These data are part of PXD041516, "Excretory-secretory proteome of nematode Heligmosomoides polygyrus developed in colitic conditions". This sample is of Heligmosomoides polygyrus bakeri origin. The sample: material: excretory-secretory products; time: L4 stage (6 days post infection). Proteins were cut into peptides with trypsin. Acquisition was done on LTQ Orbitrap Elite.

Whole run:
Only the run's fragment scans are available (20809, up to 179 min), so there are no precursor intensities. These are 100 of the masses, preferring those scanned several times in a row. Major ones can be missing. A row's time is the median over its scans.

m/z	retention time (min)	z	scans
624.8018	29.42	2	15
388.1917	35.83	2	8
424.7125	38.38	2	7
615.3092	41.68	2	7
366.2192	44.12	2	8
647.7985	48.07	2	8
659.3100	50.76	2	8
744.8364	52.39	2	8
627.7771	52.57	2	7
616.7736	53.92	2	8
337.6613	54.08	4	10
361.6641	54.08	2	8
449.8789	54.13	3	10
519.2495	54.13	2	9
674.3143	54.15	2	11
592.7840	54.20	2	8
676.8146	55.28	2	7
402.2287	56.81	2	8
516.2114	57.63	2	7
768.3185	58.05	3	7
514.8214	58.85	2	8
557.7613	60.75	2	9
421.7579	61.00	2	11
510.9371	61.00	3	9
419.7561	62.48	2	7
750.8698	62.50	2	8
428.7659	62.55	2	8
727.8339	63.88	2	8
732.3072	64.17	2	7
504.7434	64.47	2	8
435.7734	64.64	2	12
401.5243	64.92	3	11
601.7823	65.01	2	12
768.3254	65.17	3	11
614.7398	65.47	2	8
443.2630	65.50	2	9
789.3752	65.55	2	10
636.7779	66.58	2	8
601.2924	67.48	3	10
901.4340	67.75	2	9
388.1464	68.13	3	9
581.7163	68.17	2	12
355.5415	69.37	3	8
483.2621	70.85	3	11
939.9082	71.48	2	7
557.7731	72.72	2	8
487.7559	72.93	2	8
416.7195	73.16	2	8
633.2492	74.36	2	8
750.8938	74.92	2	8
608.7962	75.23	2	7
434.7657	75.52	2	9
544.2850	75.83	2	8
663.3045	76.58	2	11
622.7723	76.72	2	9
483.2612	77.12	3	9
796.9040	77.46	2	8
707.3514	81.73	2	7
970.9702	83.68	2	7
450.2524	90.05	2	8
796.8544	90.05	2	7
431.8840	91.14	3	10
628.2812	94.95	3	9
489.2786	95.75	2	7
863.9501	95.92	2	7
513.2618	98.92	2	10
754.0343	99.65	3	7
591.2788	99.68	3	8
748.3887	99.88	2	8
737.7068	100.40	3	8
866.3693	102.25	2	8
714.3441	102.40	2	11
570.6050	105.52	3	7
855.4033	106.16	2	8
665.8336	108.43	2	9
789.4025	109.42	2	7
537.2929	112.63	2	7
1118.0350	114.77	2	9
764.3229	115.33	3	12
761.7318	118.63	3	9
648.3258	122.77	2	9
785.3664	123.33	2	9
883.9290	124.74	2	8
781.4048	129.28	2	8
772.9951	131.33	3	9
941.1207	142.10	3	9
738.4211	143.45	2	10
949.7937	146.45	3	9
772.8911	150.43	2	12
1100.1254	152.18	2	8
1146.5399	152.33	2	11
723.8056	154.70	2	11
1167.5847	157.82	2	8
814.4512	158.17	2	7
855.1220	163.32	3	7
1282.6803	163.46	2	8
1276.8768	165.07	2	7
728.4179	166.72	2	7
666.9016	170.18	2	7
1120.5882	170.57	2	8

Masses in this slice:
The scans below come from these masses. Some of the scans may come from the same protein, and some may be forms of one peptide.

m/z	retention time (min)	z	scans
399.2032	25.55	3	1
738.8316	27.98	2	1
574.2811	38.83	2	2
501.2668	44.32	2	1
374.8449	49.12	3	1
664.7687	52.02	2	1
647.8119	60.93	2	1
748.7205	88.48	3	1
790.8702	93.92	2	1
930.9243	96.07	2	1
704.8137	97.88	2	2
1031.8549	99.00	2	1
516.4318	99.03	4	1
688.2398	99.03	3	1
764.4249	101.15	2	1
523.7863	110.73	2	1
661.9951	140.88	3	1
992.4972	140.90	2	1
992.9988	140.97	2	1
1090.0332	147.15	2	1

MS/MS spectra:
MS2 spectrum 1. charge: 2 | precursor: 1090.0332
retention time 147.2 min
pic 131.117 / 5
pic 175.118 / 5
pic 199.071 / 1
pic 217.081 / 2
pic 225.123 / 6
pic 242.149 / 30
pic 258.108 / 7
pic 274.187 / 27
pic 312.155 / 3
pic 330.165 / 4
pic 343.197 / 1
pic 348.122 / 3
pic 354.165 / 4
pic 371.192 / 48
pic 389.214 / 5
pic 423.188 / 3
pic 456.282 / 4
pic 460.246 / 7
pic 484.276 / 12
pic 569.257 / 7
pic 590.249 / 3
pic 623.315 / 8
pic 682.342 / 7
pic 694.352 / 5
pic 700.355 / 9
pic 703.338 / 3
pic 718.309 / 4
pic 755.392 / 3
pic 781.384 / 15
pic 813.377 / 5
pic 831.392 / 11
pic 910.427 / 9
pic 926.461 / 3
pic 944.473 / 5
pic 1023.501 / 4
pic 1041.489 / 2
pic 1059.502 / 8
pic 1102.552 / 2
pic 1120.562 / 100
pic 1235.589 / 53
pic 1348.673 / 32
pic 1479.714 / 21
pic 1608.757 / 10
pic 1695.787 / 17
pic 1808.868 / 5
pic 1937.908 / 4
Fragment annotation: 175.118 (y1), 274.187 (y2), 389.214 (y3), 460.246 (y4), 623.315 (y5), 694.352 (y6), 781.384 (y7), 910.427 (y8), 1023.501 (y9), 1120.562 (y10), 1235.589 (y11), 1348.673 (y12), 1479.714 (y13), 1608.757 (y14), 1695.787 (y15), 1808.868 (y16), 1937.908 (y17), 242.149 (b2), 371.192 (b3), 484.276 (b4), 700.355 (b6), 831.392 (b7), 944.473 (b8), 1059.502 (b9), 1102.552 (y10-H2O), 225.123 (b2-NH3), 354.165 (b3-NH3), 682.342 (b6-H2O), 813.377 (b7-H2O), 926.461 (b8-H2O), 1041.489 (b9-H2O), 343.197 (a3), 456.282 (a4), 199.071 (int. SE-H2O), 217.081 (int. SE), 258.108 (int. QE), 312.155 (int. ELS-H2O), 330.165 (int. ELS), 348.122 (int. SEM)
Suggested sequence: LQELSEMLDPLESAYADVR
Probability: 99%
Protein: KASH domain-containing protein (HPBE_LOCUS4197, A0A3P8AH06)

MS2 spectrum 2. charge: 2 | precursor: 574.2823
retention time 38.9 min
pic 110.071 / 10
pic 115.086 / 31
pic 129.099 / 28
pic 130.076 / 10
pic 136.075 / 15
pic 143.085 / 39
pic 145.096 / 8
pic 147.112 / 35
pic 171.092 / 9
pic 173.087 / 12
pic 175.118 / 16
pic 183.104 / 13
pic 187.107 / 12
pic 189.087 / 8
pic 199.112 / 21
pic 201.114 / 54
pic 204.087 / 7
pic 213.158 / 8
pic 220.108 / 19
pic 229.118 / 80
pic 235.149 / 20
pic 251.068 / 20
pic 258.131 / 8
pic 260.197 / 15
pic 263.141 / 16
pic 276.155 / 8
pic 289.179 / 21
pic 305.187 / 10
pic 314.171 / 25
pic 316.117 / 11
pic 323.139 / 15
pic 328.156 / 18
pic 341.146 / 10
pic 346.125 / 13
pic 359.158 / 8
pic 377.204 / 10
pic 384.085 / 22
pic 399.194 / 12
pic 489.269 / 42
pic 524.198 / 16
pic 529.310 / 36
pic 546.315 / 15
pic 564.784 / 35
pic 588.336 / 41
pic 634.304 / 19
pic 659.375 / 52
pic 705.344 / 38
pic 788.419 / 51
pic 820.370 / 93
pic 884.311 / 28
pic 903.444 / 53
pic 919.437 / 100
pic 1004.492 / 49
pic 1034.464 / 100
Fragment annotation: 147.112 (y1), 276.155 (y2), 377.204 (y3), 634.304 (y5), 705.344 (y6), 820.370 (y7), 919.437 (y8), 1034.464 (y9), 229.118 (b2), 341.146 (int. EQT-H2O), 359.158 (int. EQT)
Suggested sequence: IDVDAEQTEK
Probability: 90%
Protein: KASH domain-containing protein (HPBE_LOCUS4197, A0A3P8AH06)

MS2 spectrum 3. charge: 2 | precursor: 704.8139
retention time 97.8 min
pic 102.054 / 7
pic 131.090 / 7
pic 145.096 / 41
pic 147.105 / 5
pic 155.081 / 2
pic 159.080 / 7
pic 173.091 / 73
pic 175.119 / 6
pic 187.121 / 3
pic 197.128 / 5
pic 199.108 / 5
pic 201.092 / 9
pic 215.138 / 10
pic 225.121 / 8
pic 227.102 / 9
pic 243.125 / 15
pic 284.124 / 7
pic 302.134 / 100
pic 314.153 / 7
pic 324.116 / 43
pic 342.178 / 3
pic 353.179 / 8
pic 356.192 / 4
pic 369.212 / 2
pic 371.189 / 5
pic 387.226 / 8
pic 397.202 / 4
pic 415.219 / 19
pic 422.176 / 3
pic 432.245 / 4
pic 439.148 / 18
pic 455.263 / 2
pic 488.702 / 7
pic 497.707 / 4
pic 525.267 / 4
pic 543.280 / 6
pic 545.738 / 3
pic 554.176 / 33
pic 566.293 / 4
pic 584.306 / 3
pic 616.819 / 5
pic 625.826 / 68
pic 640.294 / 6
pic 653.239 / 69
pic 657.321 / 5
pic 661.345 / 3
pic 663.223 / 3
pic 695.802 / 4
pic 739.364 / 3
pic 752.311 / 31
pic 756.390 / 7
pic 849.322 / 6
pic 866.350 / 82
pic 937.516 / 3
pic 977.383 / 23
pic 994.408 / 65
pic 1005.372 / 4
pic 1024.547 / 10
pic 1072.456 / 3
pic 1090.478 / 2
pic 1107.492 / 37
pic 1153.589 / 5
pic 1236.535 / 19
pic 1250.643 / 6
Fragment annotation: 175.119 (y1), 324.116 (y2), 439.148 (y3), 554.176 (y4), 653.239 (y5), 752.311 (y6), 866.350 (y7), 994.408 (y8), 497.707 (y8++), 1107.492 (y9), 1236.535 (y10), 173.091 (b2), 302.134 (b3), 415.219 (b4), 543.280 (b5), 657.321 (b6), 756.390 (b7), 849.322 (y7-NH3), 977.383 (y8-NH3), 488.702 (y8-H2O++), 545.738 (y9-NH3++), 155.081 (b2-H2O), 284.124 (b3-H2O), 525.267 (b5-H2O), 640.294 (b6-NH3), 739.364 (b7-NH3), 145.096 (a2), 387.226 (a4), 695.802 (parent-H2O++), 342.178 (int. QNV), 356.192 (int. LQN), 455.263 (int. LQNV), 102.054 (imm(E))
Suggested sequence: TAELQNVVDDC[+45.9877]R
Probability: 99%
Protein: KASH domain-containing protein (HPBE_LOCUS4197, A0A3P8AH06)

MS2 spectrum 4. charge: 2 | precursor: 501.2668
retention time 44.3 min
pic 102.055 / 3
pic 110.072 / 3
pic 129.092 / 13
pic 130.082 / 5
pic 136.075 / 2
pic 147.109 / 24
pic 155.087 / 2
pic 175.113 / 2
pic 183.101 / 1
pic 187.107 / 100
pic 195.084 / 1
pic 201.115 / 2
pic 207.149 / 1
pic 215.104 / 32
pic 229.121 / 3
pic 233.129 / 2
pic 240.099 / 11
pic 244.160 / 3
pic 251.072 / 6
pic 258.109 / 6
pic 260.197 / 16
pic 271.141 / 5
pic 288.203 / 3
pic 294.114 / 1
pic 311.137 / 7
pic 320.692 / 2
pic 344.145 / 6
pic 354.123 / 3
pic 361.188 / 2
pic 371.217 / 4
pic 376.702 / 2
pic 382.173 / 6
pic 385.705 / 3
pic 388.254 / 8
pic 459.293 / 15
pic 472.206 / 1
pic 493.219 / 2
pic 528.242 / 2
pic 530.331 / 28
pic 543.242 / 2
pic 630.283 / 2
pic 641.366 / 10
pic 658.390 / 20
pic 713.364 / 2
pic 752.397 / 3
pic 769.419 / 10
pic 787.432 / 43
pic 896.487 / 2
Fragment annotation: 260.197 (y2), 388.254 (y3), 459.293 (y4), 530.331 (y5), 658.390 (y6), 787.432 (y7), 215.104 (b2), 344.145 (b3), 472.206 (b4), 543.242 (b5), 641.366 (y6-NH3), 769.419 (y7-H2O), 385.705 (y7-NH3++), 187.107 (a2), 229.121 (int. VE), 240.099 (int. EQ-H2O), 258.109 (int. EQ), 271.141 (int. QAA), 102.055 (imm(E))
Suggested sequence: DVEQAAQLK
Probability: 99%
Protein: KASH domain-containing protein (HPBE_LOCUS4197, A0A3P8AH06)

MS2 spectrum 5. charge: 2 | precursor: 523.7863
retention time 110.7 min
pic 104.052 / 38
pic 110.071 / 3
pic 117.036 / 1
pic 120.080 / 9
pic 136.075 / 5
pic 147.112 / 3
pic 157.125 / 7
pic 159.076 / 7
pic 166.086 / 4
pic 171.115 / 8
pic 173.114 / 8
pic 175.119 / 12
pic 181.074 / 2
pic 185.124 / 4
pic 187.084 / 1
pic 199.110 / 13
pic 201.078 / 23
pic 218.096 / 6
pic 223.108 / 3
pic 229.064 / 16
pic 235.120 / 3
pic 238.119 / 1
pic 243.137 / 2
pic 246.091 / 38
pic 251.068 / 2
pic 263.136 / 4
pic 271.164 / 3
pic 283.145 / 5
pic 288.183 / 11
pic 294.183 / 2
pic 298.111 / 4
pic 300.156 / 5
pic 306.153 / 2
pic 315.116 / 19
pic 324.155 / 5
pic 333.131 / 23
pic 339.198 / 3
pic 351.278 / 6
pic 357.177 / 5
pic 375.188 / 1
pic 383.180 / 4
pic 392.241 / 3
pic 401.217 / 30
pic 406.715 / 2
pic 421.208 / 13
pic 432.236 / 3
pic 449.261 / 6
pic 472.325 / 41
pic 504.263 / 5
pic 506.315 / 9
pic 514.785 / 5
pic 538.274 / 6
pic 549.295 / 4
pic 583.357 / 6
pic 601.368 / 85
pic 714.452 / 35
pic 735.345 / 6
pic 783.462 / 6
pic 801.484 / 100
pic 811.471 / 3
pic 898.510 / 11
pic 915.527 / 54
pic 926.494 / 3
Fragment annotation: 175.119 (y1), 472.325 (y4), 601.368 (y5), 714.452 (y6), 801.484 (y7), 915.527 (y8), 246.091 (b2), 583.357 (y5-H2O), 392.241 (y7-H2O++), 449.261 (y8-H2O++), 229.064 (b2-NH3), 315.116 (b3-H2O), 218.096 (a2), 514.785 (parent-H2O++), 243.137 (int. LE), 104.052 (imm(M))
Suggested sequence: MNSLEALLR
Probability: 99%
Protein: KASH domain-containing protein (HPBE_LOCUS4197, A0A3P8AH06)

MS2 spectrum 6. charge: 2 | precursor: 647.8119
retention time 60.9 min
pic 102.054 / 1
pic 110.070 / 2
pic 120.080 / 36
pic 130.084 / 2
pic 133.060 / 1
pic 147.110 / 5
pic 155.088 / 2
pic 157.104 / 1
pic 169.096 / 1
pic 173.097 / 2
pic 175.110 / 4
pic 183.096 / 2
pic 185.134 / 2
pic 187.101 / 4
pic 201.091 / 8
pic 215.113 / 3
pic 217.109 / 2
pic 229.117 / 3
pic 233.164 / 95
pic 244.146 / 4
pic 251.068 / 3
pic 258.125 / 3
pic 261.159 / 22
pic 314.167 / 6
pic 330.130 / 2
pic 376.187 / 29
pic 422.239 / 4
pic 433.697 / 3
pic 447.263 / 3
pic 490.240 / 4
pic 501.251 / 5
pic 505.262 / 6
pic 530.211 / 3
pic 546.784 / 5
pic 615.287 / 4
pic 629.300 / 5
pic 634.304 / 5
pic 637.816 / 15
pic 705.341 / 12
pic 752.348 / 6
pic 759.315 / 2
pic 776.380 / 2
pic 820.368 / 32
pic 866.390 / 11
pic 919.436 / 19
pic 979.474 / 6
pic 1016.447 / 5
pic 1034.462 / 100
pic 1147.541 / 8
Against scan 2, the neutral mass is about 147.06 Da heavier. Recurring here: that scan's y1, y5, y6, y7, y8 and y9. Shifted by that mass: scan 2's b2 to 376.187 (b3 here).
Fragment annotation: 147.110 (y1), 505.262 (y4), 634.304 (y5), 705.341 (y6), 820.368 (y7), 919.436 (y8), 1034.462 (y9), 1147.541 (y10), 261.159 (b2), 376.187 (b3), 130.084 (y1-NH3), 1016.447 (y9-H2O), 233.164 (a2), 229.117 (int. ID), 330.130 (int. DVD), 102.054 (imm(E)), 120.080 (imm(F))
Suggested sequence: FIDVDAEQTEK
Probability: 99%
Protein: KASH domain-containing protein (HPBE_LOCUS4197, A0A3P8AH06)

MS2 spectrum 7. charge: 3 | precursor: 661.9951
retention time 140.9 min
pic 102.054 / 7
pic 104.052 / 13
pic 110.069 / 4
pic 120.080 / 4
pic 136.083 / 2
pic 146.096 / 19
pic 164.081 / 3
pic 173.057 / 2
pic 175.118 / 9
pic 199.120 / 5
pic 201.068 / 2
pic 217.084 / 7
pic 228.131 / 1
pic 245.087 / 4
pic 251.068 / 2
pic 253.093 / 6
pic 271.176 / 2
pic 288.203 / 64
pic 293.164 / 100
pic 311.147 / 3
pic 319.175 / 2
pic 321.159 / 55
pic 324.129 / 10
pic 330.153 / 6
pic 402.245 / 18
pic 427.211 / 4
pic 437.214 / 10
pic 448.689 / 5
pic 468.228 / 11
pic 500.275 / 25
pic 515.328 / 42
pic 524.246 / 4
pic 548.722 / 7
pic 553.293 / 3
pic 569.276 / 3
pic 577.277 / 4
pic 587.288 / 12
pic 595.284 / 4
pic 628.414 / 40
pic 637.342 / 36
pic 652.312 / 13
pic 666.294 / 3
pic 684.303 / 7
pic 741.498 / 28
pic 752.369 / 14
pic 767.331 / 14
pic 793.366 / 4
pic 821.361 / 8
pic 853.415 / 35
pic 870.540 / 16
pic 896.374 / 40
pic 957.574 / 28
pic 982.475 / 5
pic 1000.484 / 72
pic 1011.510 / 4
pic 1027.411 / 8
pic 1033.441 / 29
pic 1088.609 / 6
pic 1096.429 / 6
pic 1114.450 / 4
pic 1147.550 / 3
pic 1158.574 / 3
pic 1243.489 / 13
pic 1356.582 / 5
Fragment annotation: 175.118 (y1), 288.203 (y2), 402.245 (y3), 515.328 (y4), 628.414 (y5), 741.498 (y6), 870.540 (y7), 957.574 (y8), 1088.609 (y9), 253.093 (b2), 324.129 (b3), 437.214 (b4), 524.246 (b5), 595.284 (b6), 767.331 (b8), 896.374 (b9), 448.689 (b9++), 1027.411 (b10), 1114.450 (b11), 1243.489 (b12), 1356.582 (b13), 271.176 (y2-NH3), 577.277 (b6-H2O), 1096.429 (b11-H2O), 548.722 (b11-H2O++), 173.057 (int. GD), 102.054 (imm(E)), 104.052 (imm(M)), 110.069 (imm(H))
Suggested sequence: DHAISAGDEMSELLLNLR
Probability: 99%
Protein: EF-hand domain-containing protein (HPBE_LOCUS6979, A0A3P7XAC0)

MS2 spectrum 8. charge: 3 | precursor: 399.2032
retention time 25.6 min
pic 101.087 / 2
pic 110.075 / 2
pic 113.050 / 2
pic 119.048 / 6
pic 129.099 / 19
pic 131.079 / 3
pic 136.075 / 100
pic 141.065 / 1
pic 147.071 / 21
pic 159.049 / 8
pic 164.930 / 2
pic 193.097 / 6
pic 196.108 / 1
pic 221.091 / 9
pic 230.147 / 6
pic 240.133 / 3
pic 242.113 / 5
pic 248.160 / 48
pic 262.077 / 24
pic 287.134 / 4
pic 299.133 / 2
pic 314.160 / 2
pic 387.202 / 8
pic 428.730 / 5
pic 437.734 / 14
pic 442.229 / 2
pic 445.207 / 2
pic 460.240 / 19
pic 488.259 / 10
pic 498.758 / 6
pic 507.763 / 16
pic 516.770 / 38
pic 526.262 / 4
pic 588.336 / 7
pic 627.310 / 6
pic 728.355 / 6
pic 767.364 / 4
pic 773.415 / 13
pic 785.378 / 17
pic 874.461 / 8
Fragment annotation: 248.160 (y2), 460.240 (y4), 588.336 (y5), 773.415 (y7), 874.461 (y8), 437.734 (y8++), 488.259 (y9++), 516.770 (y10++), 221.091 (b2), 230.147 (y2-H2O), 442.229 (y4-H2O), 428.730 (y8-H2O++), 507.763 (y10-H2O++), 193.097 (a2), 287.134 (int. TGQ), 136.075 (imm(Y))
Suggested sequence: YGTTGQKPDTK
Probability: 99%
Protein: HTH_48 domain-containing protein (HPBE_LOCUS6967, A0A183FJ27)

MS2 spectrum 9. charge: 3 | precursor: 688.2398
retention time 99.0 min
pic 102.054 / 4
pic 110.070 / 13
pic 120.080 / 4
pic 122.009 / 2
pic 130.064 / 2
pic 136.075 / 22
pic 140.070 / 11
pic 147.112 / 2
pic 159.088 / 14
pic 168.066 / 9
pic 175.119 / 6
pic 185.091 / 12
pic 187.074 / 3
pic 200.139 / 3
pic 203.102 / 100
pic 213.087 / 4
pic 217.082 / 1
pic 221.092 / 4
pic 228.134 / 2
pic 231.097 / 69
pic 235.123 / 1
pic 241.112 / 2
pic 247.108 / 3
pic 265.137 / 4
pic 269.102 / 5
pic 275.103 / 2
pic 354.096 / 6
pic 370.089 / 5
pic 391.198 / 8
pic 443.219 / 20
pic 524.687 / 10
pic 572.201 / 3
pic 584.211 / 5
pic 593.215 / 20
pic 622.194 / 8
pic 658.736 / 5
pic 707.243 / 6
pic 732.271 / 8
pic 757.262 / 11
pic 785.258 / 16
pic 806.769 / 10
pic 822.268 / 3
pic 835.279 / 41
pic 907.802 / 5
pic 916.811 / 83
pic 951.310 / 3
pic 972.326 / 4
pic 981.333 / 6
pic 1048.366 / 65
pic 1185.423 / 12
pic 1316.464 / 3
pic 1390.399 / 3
Fragment annotation: 175.119 (y1), 443.219 (y3), 707.243 (y5), 822.268 (y6), 951.310 (y7), 1048.366 (y8), 524.687 (y8++), 1185.423 (y9), 593.215 (y9++), 1316.464 (y10), 658.736 (y10++), 732.271 (y11++), 806.769 (y12++), 835.279 (y13++), 916.811 (y14++), 981.333 (y15++), 231.097 (b2), 584.211 (y9-H2O++), 907.802 (y14-H2O++), 972.326 (y15-H2O++), 213.087 (b2-H2O), 203.102 (a2), 221.092 (int. YG), 354.096 (int. GC[+45.9877]F), 370.089 (int. YGC[+45.9877]), 102.054 (imm(E)), 110.070 (imm(H)), 120.080 (imm(F)), 136.075 (imm(Y))
Suggested sequence: TEYGC[+45.9877]FMHPEDC[+45.9877]DHMR
Probability: 99%
Protein: Reticulocalbin-3 (HPBE_LOCUS7240, A0A183FJM4)

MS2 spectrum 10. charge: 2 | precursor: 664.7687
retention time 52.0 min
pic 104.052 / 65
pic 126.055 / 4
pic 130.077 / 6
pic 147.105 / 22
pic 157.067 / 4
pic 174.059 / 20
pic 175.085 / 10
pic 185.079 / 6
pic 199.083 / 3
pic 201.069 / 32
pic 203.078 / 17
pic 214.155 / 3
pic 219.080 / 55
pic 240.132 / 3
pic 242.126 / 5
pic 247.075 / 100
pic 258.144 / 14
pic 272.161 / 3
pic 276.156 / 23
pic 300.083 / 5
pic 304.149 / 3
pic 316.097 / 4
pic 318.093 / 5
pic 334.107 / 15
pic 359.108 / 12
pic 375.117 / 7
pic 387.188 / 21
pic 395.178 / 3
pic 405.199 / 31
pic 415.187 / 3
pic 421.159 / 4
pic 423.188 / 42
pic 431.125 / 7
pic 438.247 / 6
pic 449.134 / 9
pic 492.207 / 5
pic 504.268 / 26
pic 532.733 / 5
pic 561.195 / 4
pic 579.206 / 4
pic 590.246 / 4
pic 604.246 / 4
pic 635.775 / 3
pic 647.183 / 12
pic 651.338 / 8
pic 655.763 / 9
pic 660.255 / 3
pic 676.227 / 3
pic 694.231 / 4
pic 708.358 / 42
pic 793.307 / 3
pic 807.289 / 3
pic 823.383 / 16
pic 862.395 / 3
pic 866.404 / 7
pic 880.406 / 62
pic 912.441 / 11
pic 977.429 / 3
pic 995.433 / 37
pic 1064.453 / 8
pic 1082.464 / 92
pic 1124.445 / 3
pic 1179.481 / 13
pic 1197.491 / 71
Fragment annotation: 276.156 (y2), 405.199 (y3), 504.268 (y4), 651.338 (y5), 708.358 (y6), 823.383 (y7), 880.406 (y8), 995.433 (y9), 1082.464 (y10), 1197.491 (y11), 247.075 (b2), 334.107 (b3), 449.134 (b4), 258.144 (y2-H2O), 387.188 (y3-H2O), 862.395 (y8-H2O), 977.429 (y9-H2O), 1064.453 (y10-H2O), 532.733 (y10-H2O++), 1179.481 (y11-H2O), 590.246 (y11-H2O++), 316.097 (b3-H2O), 431.125 (b4-H2O), 219.080 (a2), 655.763 (parent-H2O++), 300.083 (int. DSD-H2O), 318.093 (int. DSD), 375.117 (int. DSDG), 104.052 (imm(M))
Suggested sequence: MDSDGDGFVEEK
Probability: 99%
Protein: Reticulocalbin-3 (HPBE_LOCUS7240, A0A183FJM4)

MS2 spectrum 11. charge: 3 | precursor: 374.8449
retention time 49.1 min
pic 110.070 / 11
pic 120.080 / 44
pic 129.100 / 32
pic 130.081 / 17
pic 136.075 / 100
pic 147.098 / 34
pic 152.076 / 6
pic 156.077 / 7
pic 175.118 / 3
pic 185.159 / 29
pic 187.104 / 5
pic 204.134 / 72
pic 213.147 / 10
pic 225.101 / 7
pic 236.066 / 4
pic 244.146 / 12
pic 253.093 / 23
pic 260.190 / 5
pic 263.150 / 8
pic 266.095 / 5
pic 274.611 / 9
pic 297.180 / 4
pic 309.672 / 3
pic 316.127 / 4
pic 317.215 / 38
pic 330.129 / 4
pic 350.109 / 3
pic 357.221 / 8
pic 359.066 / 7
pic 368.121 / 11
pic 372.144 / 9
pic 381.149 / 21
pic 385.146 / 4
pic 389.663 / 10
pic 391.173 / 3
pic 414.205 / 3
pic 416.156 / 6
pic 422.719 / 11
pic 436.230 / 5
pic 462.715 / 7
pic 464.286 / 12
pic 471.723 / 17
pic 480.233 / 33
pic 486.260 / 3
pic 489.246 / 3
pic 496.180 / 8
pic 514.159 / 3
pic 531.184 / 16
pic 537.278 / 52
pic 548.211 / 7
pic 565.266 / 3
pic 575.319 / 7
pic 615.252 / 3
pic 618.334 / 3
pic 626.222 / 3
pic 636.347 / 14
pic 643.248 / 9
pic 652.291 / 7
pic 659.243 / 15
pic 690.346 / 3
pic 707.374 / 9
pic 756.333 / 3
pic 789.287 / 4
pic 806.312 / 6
Fragment annotation: 204.134 (y2), 317.215 (y3), 464.286 (y4), 707.374 (y6), 422.719 (y7++), 480.233 (y8++), 416.156 (b3), 531.184 (b4), 266.095 (b4++), 659.243 (b5), 330.129 (b5++), 806.312 (b6), 575.319 (y5-NH3), 690.346 (y6-NH3), 414.205 (y7-NH3++), 471.723 (y8-NH3++), 789.287 (b6-NH3), 225.101 (int. DH-CO), 253.093 (int. DH), 368.121 (int. DHD), 381.149 (int. HDQ), 496.180 (int. DHDQ), 110.070 (imm(H)), 120.080 (imm(F)), 136.075 (imm(Y))
Suggested sequence: YDHDQFLGK
Probability: 99%
Protein: Reticulocalbin-3 (HPBE_LOCUS7240, A0A183FJM4)

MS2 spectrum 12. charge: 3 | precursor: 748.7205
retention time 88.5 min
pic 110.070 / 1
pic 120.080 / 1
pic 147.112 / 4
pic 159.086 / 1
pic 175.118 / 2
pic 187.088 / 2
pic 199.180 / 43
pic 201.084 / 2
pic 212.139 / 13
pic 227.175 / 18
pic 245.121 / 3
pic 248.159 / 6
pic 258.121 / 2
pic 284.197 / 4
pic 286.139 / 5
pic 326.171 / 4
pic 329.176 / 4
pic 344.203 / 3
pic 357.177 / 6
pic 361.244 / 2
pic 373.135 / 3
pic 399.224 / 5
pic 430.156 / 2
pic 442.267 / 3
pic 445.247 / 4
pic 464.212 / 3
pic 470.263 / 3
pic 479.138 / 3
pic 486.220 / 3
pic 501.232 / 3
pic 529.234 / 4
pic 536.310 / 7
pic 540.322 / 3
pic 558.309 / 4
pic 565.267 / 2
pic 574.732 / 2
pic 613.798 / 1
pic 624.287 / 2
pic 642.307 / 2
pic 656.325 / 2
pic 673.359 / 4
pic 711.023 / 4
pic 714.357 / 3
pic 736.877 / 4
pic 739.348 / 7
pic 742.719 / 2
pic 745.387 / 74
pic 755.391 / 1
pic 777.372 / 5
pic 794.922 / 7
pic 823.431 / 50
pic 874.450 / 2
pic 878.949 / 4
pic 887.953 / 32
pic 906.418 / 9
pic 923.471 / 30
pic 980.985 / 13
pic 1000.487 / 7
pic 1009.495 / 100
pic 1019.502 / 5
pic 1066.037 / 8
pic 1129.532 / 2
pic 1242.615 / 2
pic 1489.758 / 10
Fragment annotation: 147.112 (y1), 248.159 (y2), 361.244 (y3), 874.450 (y8), 1489.758 (y13), 745.387 (y13++), 794.922 (y14++), 823.431 (y15++), 887.953 (y16++), 980.985 (y18++), 1009.495 (y19++), 1066.037 (y20++), 711.023 (y20+++), 227.175 (b2), 284.197 (b3), 399.224 (b4), 470.263 (b5), 656.325 (b7), 755.391 (b8), 736.877 (y13-NH3++), 878.949 (y16-H2O++), 1000.487 (y19-H2O++), 199.180 (a2), 442.267 (a5), 742.719 (parent-H2O+++), 286.139 (int. LGD), 357.177 (int. LGDA), 373.135 (int. GDAE)
Suggested sequence: LLGDAEGVPAQYRPSAEELTK
Probability: 98%
Protein: KASH domain-containing protein (HPBE_LOCUS4197, A0A3P8AH06)

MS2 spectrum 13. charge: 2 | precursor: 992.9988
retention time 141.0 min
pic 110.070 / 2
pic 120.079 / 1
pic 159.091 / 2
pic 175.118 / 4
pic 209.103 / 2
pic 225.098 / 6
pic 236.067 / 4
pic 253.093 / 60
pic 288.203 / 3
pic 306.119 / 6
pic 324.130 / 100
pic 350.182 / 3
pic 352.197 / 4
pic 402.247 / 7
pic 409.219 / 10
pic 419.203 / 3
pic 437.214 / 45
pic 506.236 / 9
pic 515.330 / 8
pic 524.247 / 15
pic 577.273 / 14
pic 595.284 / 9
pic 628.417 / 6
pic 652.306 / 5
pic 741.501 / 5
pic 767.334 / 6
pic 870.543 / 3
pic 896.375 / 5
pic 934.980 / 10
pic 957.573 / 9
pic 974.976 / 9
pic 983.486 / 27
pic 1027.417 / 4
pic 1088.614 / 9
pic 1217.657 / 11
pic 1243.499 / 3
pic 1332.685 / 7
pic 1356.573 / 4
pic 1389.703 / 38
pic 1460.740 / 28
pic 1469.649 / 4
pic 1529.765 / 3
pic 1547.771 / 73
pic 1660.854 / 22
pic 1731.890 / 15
Fragment annotation: 175.118 (y1), 288.203 (y2), 402.247 (y3), 515.330 (y4), 628.417 (y5), 741.501 (y6), 870.543 (y7), 957.573 (y8), 1088.614 (y9), 1217.657 (y10), 1332.685 (y11), 1389.703 (y12), 1460.740 (y13), 1547.771 (y14), 1660.854 (y15), 1731.890 (y16), 934.980 (y17++), 253.093 (b2), 324.130 (b3), 437.214 (b4), 524.247 (b5), 595.284 (b6), 652.306 (b7), 767.334 (b8), 896.375 (b9), 1027.417 (b10), 1243.499 (b12), 1356.573 (b13), 1469.649 (b14), 1529.765 (y14-H2O), 306.119 (b3-H2O), 419.203 (b4-H2O), 506.236 (b5-H2O), 577.273 (b6-H2O), 225.098 (a2), 409.219 (a4), 983.486 (parent-H2O++), 209.103 (int. HA), 110.070 (imm(H))
Suggested sequence: DHAISAGDEMSELLLNLR with an M+1 precursor
Probability: 99%
Protein: EF-hand domain-containing protein (HPBE_LOCUS6979, A0A3P7XAC0)

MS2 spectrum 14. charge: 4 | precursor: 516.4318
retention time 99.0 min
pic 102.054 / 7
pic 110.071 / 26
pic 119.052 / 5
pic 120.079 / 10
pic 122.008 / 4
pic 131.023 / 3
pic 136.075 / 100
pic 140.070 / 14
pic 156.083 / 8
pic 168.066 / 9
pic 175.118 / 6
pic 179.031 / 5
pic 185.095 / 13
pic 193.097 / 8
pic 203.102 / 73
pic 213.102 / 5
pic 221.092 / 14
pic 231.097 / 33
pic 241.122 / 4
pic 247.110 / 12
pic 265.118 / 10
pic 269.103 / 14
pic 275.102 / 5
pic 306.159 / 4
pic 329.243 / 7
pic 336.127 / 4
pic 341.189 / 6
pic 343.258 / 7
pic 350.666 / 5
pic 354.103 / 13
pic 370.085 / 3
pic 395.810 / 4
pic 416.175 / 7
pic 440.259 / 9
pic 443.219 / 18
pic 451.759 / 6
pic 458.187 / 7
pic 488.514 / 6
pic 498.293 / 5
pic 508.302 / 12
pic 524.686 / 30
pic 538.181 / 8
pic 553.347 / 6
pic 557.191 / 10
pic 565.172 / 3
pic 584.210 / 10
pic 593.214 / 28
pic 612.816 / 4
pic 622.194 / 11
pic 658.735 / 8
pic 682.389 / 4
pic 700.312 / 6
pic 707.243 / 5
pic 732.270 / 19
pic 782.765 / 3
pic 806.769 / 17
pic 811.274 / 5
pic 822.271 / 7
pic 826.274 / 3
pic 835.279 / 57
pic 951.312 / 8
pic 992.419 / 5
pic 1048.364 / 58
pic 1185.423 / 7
The same neutral mass as scan 9, in a different charge state and at about the same time. The peaks in common include scan 9's y8, y8++, y9, y9++, y10++, y11++, y12++ and y13++.
Fragment annotation: 175.118 (y1), 306.159 (y2), 443.219 (y3), 707.243 (y5), 822.271 (y6), 951.312 (y7), 1048.364 (y8), 524.686 (y8++), 1185.423 (y9), 593.214 (y9++), 395.810 (y9+++), 658.735 (y10++), 732.270 (y11++), 488.514 (y11+++), 806.769 (y12++), 538.181 (y12+++), 835.279 (y13++), 557.191 (y13+++), 231.097 (b2), 584.210 (y9-H2O++), 826.274 (y13-H2O++), 203.102 (a2), 193.097 (int. YG-CO), 221.092 (int. YG), 416.175 (int. FMH), 565.172 (int. C[+45.9877]FMH), 102.054 (imm(E)), 110.071 (imm(H)), 120.079 (imm(F)), 136.075 (imm(Y))
Suggested sequence: TEYGC[+45.9877]FMHPEDC[+45.9877]DHMR
Probability: 99%
Protein: Reticulocalbin-3 (HPBE_LOCUS7240, A0A183FJM4)

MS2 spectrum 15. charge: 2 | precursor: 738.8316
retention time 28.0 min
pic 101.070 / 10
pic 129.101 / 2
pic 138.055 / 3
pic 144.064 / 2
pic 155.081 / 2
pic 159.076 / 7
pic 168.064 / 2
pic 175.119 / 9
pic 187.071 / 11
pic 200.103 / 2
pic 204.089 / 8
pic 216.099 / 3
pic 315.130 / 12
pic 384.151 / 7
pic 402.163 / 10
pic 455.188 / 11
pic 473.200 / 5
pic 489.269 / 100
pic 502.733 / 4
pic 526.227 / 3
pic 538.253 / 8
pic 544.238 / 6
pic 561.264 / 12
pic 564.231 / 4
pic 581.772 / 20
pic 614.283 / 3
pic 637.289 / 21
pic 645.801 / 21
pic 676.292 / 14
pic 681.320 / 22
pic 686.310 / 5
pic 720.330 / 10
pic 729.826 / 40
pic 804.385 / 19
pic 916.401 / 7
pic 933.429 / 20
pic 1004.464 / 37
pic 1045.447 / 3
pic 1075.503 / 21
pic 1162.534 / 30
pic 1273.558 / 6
Fragment annotation: 175.119 (y1), 561.264 (y4), 676.292 (y5), 804.385 (y6), 933.429 (y7), 1004.464 (y8), 502.733 (y8++), 1075.503 (y9), 538.253 (y9++), 1162.534 (y10), 581.772 (y10++), 645.801 (y11++), 681.320 (y12++), 187.071 (b2), 315.130 (b3), 402.163 (b4), 473.200 (b5), 544.238 (b6), 916.401 (b9), 1045.447 (b10), 1273.558 (y11-NH3), 637.289 (y11-NH3++), 384.151 (b4-H2O), 455.188 (b5-H2O), 526.227 (b6-H2O), 159.076 (a2), 729.826 (parent-H2O++), 200.103 (int. AQ), 216.099 (int. QS), 101.070 (imm(Q))
Suggested sequence: DAQSAAEKDEQER
Probability: 99%
Protein: KASH domain-containing protein (HPBE_LOCUS4197, A0A3P8AH06)

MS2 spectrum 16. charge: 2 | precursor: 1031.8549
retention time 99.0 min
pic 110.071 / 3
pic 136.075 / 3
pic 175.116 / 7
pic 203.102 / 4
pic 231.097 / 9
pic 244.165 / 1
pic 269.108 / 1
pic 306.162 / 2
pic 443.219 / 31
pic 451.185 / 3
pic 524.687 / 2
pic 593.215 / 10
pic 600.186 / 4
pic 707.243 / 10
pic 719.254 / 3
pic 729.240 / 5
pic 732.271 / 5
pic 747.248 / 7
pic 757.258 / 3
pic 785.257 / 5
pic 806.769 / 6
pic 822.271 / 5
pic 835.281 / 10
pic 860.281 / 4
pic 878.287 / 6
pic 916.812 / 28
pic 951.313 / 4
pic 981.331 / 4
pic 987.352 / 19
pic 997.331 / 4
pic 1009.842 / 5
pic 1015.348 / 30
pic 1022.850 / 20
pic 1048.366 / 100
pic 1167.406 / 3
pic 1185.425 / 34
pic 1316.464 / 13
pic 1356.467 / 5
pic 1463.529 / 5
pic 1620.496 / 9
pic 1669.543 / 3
Same neutral mass as scan 9, at another charge and at about the same time. Shared peaks include scan 9's y9, y9++, y10, y11++, y12++, y13++, y14++ and y15++.
Fragment annotation: 306.162 (y2), 443.219 (y3), 707.243 (y5), 822.271 (y6), 951.313 (y7), 1048.366 (y8), 524.687 (y8++), 1185.425 (y9), 593.215 (y9++), 1316.464 (y10), 1463.529 (y11), 732.271 (y11++), 806.769 (y12++), 1669.543 (y13), 835.281 (y13++), 916.812 (y14++), 981.331 (y15++), 231.097 (b2), 451.185 (b4), 600.186 (b5), 747.248 (b6), 878.287 (b7), 1015.348 (b8), 1356.467 (b11), 1620.496 (b13), 1167.406 (y9-H2O), 729.240 (b6-H2O), 860.281 (b7-H2O), 997.331 (b8-H2O), 203.102 (a2), 719.254 (a6), 987.352 (a8), 1022.850 (parent-H2O++), 269.108 (int. MH), 110.071 (imm(H)), 136.075 (imm(Y))
Suggested sequence: TEYGC[+45.9877]FMHPEDC[+45.9877]DHMR
Probability: 99%
Protein: Reticulocalbin-3 (HPBE_LOCUS7240, A0A183FJM4)

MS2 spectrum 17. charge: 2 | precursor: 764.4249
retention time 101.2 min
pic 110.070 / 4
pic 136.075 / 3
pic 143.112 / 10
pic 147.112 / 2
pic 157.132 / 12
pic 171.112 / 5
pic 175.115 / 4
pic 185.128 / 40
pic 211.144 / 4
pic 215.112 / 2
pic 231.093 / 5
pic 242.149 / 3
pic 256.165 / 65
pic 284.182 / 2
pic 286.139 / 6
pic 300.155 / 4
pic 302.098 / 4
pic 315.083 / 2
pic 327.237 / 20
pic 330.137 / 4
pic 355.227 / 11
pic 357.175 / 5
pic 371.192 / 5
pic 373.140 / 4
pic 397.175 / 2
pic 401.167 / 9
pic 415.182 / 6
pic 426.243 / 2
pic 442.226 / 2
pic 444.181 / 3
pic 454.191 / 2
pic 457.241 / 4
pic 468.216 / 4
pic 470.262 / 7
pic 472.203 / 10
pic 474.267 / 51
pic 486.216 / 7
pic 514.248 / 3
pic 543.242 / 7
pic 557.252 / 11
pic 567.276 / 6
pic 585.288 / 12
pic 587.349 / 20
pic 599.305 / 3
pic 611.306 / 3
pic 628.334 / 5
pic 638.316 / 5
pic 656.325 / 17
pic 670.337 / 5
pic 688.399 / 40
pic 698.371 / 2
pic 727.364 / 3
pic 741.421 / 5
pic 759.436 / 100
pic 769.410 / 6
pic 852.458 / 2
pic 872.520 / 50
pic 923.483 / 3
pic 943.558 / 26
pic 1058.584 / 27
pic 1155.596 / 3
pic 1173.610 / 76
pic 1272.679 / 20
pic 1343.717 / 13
Fragment annotation: 474.267 (y4), 587.349 (y5), 688.399 (y6), 759.436 (y7), 872.520 (y8), 943.558 (y9), 1058.584 (y10), 1173.610 (y11), 1272.679 (y12), 1343.717 (y13), 185.128 (b2), 256.165 (b3), 470.262 (b5), 585.288 (b6), 656.325 (b7), 769.410 (b8), 457.241 (y4-NH3), 741.421 (y7-H2O), 1155.596 (y11-H2O), 628.334 (y12-NH3++), 567.276 (b6-H2O), 638.316 (b7-H2O), 923.483 (b10-H2O), 157.132 (a2), 171.112 (int. AV), 211.144 (int. LP), 242.149 (int. AAV), 286.139 (int. AVD), 300.155 (int. DAI), 302.098 (int. DDA), 357.175 (int. AAVD), 371.192 (int. DAIA), 401.167 (int. AVDD), 415.182 (int. DDAI)
Suggested sequence: LAAVDDAIATLPTTR
Probability: 99%
Protein: KASH domain-containing protein (HPBE_LOCUS4197, A0A3P8AH06)

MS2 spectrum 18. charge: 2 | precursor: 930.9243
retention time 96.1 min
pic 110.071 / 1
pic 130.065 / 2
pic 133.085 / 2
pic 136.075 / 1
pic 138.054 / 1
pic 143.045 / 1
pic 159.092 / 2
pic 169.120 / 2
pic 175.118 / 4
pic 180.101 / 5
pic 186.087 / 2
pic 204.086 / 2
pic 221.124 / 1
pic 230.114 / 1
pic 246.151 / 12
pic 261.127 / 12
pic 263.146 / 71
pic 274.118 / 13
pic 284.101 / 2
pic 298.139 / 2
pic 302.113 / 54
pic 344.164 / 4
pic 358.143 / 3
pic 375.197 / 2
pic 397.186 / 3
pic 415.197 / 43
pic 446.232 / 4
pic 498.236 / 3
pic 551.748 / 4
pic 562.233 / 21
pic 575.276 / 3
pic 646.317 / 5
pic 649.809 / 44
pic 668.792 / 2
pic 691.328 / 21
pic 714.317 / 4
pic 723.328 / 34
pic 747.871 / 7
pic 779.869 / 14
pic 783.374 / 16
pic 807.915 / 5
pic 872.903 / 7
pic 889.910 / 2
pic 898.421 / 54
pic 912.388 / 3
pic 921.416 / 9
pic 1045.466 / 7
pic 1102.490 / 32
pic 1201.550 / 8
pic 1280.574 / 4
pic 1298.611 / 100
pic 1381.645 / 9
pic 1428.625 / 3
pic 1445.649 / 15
Fragment annotation: 175.118 (y1), 375.197 (y3), 446.232 (y4), 575.276 (y5), 646.317 (y6), 783.374 (y7), 1045.466 (y9), 1102.490 (y10), 551.748 (y10++), 1201.550 (y11), 1298.611 (y12), 649.809 (y12++), 1445.649 (y13), 723.328 (y13++), 779.869 (y14++), 872.903 (y15++), 302.113 (b2), 415.197 (b3), 562.233 (b4), 1381.645 (y13-CH4SO), 1428.625 (y13-NH3), 691.328 (y13-CH4SO++), 714.317 (y13-H2O++), 747.871 (y14-CH4SO++), 284.101 (b2-H2O), 397.186 (b3-H2O), 498.236 (b4-CH4SO), 274.118 (a2), 898.421 (parent-CH4SO++), 921.416 (parent-H2O++), 261.127 (int. IM[+15.9949]), 344.164 (int. M[+15.9949]PV), 110.071 (imm(H)), 159.092 (imm(W))
Suggested sequence: DWIM[+15.9949]PVGFDHAEAEAR with an M+1 precursor
Probability: 99%
Protein: Reticulocalbin-3 (HPBE_LOCUS7240, A0A183FJM4)

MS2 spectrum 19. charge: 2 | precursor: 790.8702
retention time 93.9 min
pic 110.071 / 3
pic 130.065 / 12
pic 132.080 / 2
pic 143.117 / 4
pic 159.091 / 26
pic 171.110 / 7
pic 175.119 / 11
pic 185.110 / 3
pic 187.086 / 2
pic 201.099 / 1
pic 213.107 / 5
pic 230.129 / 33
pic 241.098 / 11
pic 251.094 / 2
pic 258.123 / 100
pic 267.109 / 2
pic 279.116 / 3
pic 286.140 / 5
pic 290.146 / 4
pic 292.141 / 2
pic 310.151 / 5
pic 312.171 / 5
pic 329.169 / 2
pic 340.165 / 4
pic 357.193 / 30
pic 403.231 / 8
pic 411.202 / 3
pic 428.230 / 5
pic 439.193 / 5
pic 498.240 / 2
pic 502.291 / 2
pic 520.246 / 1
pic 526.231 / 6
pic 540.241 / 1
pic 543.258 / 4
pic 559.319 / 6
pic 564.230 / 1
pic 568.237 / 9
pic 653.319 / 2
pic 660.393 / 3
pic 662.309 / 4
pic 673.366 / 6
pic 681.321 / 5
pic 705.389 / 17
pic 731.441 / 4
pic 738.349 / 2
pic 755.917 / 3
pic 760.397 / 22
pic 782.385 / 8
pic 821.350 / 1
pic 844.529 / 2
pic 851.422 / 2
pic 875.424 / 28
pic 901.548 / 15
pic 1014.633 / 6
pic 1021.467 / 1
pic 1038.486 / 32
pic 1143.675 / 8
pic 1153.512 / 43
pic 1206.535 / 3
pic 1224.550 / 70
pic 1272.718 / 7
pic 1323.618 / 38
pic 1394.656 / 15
Fragment annotation: 175.119 (y1), 290.146 (y2), 403.231 (y3), 559.319 (y5), 673.366 (y6), 760.397 (y7), 875.424 (y8), 1038.486 (y9), 1153.512 (y10), 1224.550 (y11), 1323.618 (y12), 662.309 (y12++), 1394.656 (y13), 258.123 (b2), 357.193 (b3), 428.230 (b4), 543.258 (b5), 821.350 (b7), 1021.467 (y9-NH3), 1206.535 (y11-H2O), 230.129 (a2), 286.140 (int. VAD), 159.091 (imm(W))
Suggested sequence: WAVADYDSNGVLDR
Probability: 99%
Protein: Reticulocalbin-3 (HPBE_LOCUS7240, A0A183FJM4)

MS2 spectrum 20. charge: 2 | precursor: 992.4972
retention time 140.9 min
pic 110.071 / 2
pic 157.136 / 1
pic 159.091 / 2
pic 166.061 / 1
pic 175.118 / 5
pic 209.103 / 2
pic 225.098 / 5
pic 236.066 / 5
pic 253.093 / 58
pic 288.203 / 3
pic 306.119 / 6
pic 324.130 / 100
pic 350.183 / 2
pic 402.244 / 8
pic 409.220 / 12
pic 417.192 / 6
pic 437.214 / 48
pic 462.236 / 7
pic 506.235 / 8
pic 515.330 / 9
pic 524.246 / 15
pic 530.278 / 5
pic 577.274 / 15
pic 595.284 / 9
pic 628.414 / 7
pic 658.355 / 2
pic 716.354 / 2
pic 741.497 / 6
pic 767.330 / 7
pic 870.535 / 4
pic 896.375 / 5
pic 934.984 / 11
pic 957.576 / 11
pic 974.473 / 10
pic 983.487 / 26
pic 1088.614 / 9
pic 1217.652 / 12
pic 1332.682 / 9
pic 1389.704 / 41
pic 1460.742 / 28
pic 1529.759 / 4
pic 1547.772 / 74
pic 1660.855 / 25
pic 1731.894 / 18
The same neutral mass as scan 7, in a different charge state and at about the same time. Recurring here: scan 7's y2, y3, y4, y5, y6, y7, y8 and y9.
Fragment annotation: 175.118 (y1), 288.203 (y2), 402.244 (y3), 515.330 (y4), 628.414 (y5), 741.497 (y6), 870.535 (y7), 957.576 (y8), 1088.614 (y9), 1217.652 (y10), 1332.682 (y11), 1389.704 (y12), 1460.742 (y13), 1547.772 (y14), 1660.855 (y15), 1731.894 (y16), 934.984 (y17++), 253.093 (b2), 324.130 (b3), 437.214 (b4), 524.246 (b5), 595.284 (b6), 767.330 (b8), 896.375 (b9), 1529.759 (y14-H2O), 306.119 (b3-H2O), 506.235 (b5-H2O), 577.274 (b6-H2O), 225.098 (a2), 409.220 (a4), 983.487 (parent-H2O++), 209.103 (int. HA), 110.071 (imm(H))
Suggested sequence: DHAISAGDEMSELLLNLR
Probability: 99%
Protein: EF-hand domain-containing protein (HPBE_LOCUS6979, A0A3P7XAC0)

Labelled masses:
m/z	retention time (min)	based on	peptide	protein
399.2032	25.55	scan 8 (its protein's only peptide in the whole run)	YGTTGQKPDTK	HTH_48 domain-containing protein (A0A183FJ27) (rests on one peptide)
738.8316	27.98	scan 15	DAQSAAEKDEQER	KASH domain-containing protein (A0A3P8AH06)
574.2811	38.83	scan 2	IDVDAEQTEK	KASH domain-containing protein (A0A3P8AH06)
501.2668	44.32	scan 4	DVEQAAQLK	KASH domain-containing protein (A0A3P8AH06)
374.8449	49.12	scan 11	YDHDQFLGK	Reticulocalbin-3 (A0A183FJM4)
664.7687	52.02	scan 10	MDSDGDGFVEEK	Reticulocalbin-3 (A0A183FJM4)
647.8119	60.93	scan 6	FIDVDAEQTEK	KASH domain-containing protein (A0A3P8AH06)
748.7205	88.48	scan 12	LLGDAEGVPAQYRPSAEELTK	KASH domain-containing protein (A0A3P8AH06)
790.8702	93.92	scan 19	WAVADYDSNGVLDR	Reticulocalbin-3 (A0A183FJM4)
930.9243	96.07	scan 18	DWIM[+15.9949]PVGFDHAEAEAR with an M+1 precursor	Reticulocalbin-3 (A0A183FJM4)
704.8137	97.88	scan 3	TAELQNVVDDC[+45.9877]R	KASH domain-containing protein (A0A3P8AH06)
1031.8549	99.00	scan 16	TEYGC[+45.9877]FMHPEDC[+45.9877]DHMR	Reticulocalbin-3 (A0A183FJM4)
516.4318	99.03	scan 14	TEYGC[+45.9877]FMHPEDC[+45.9877]DHMR	Reticulocalbin-3 (A0A183FJM4)
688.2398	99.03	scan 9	TEYGC[+45.9877]FMHPEDC[+45.9877]DHMR	Reticulocalbin-3 (A0A183FJM4)
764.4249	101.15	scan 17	LAAVDDAIATLPTTR	KASH domain-containing protein (A0A3P8AH06)
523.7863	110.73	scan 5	MNSLEALLR	KASH domain-containing protein (A0A3P8AH06)
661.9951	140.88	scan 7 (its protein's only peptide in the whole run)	DHAISAGDEMSELLLNLR	EF-hand domain-containing protein (A0A3P7XAC0) (rests on one peptide)
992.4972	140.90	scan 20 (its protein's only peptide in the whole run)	DHAISAGDEMSELLLNLR	EF-hand domain-containing protein (A0A3P7XAC0) (rests on one peptide)
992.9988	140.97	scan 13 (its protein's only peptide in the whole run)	DHAISAGDEMSELLLNLR with an M+1 precursor	EF-hand domain-containing protein (A0A3P7XAC0) (rests on one peptide)
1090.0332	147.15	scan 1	LQELSEMLDPLESAYADVR	KASH domain-containing protein (A0A3P8AH06)

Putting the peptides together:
- Scans 1, 2, 3, 4, 5, 6, 12, 15 and 17: 9 peptides of KASH domain-containing protein (HPBE_LOCUS4197, A0A3P8AH06). These scans cover residues 107-118, 257-277, 379-408, 500-521, 589-603 and 924-932 of its 1528 residues.
- Scans 9, 10, 11, 14, 16, 18 and 19: 5 peptides of Reticulocalbin-3 (HPBE_LOCUS7240, A0A183FJM4). These scans cover residues 24-32, 57-68, 110-139 and 210-225 of its 271 residues.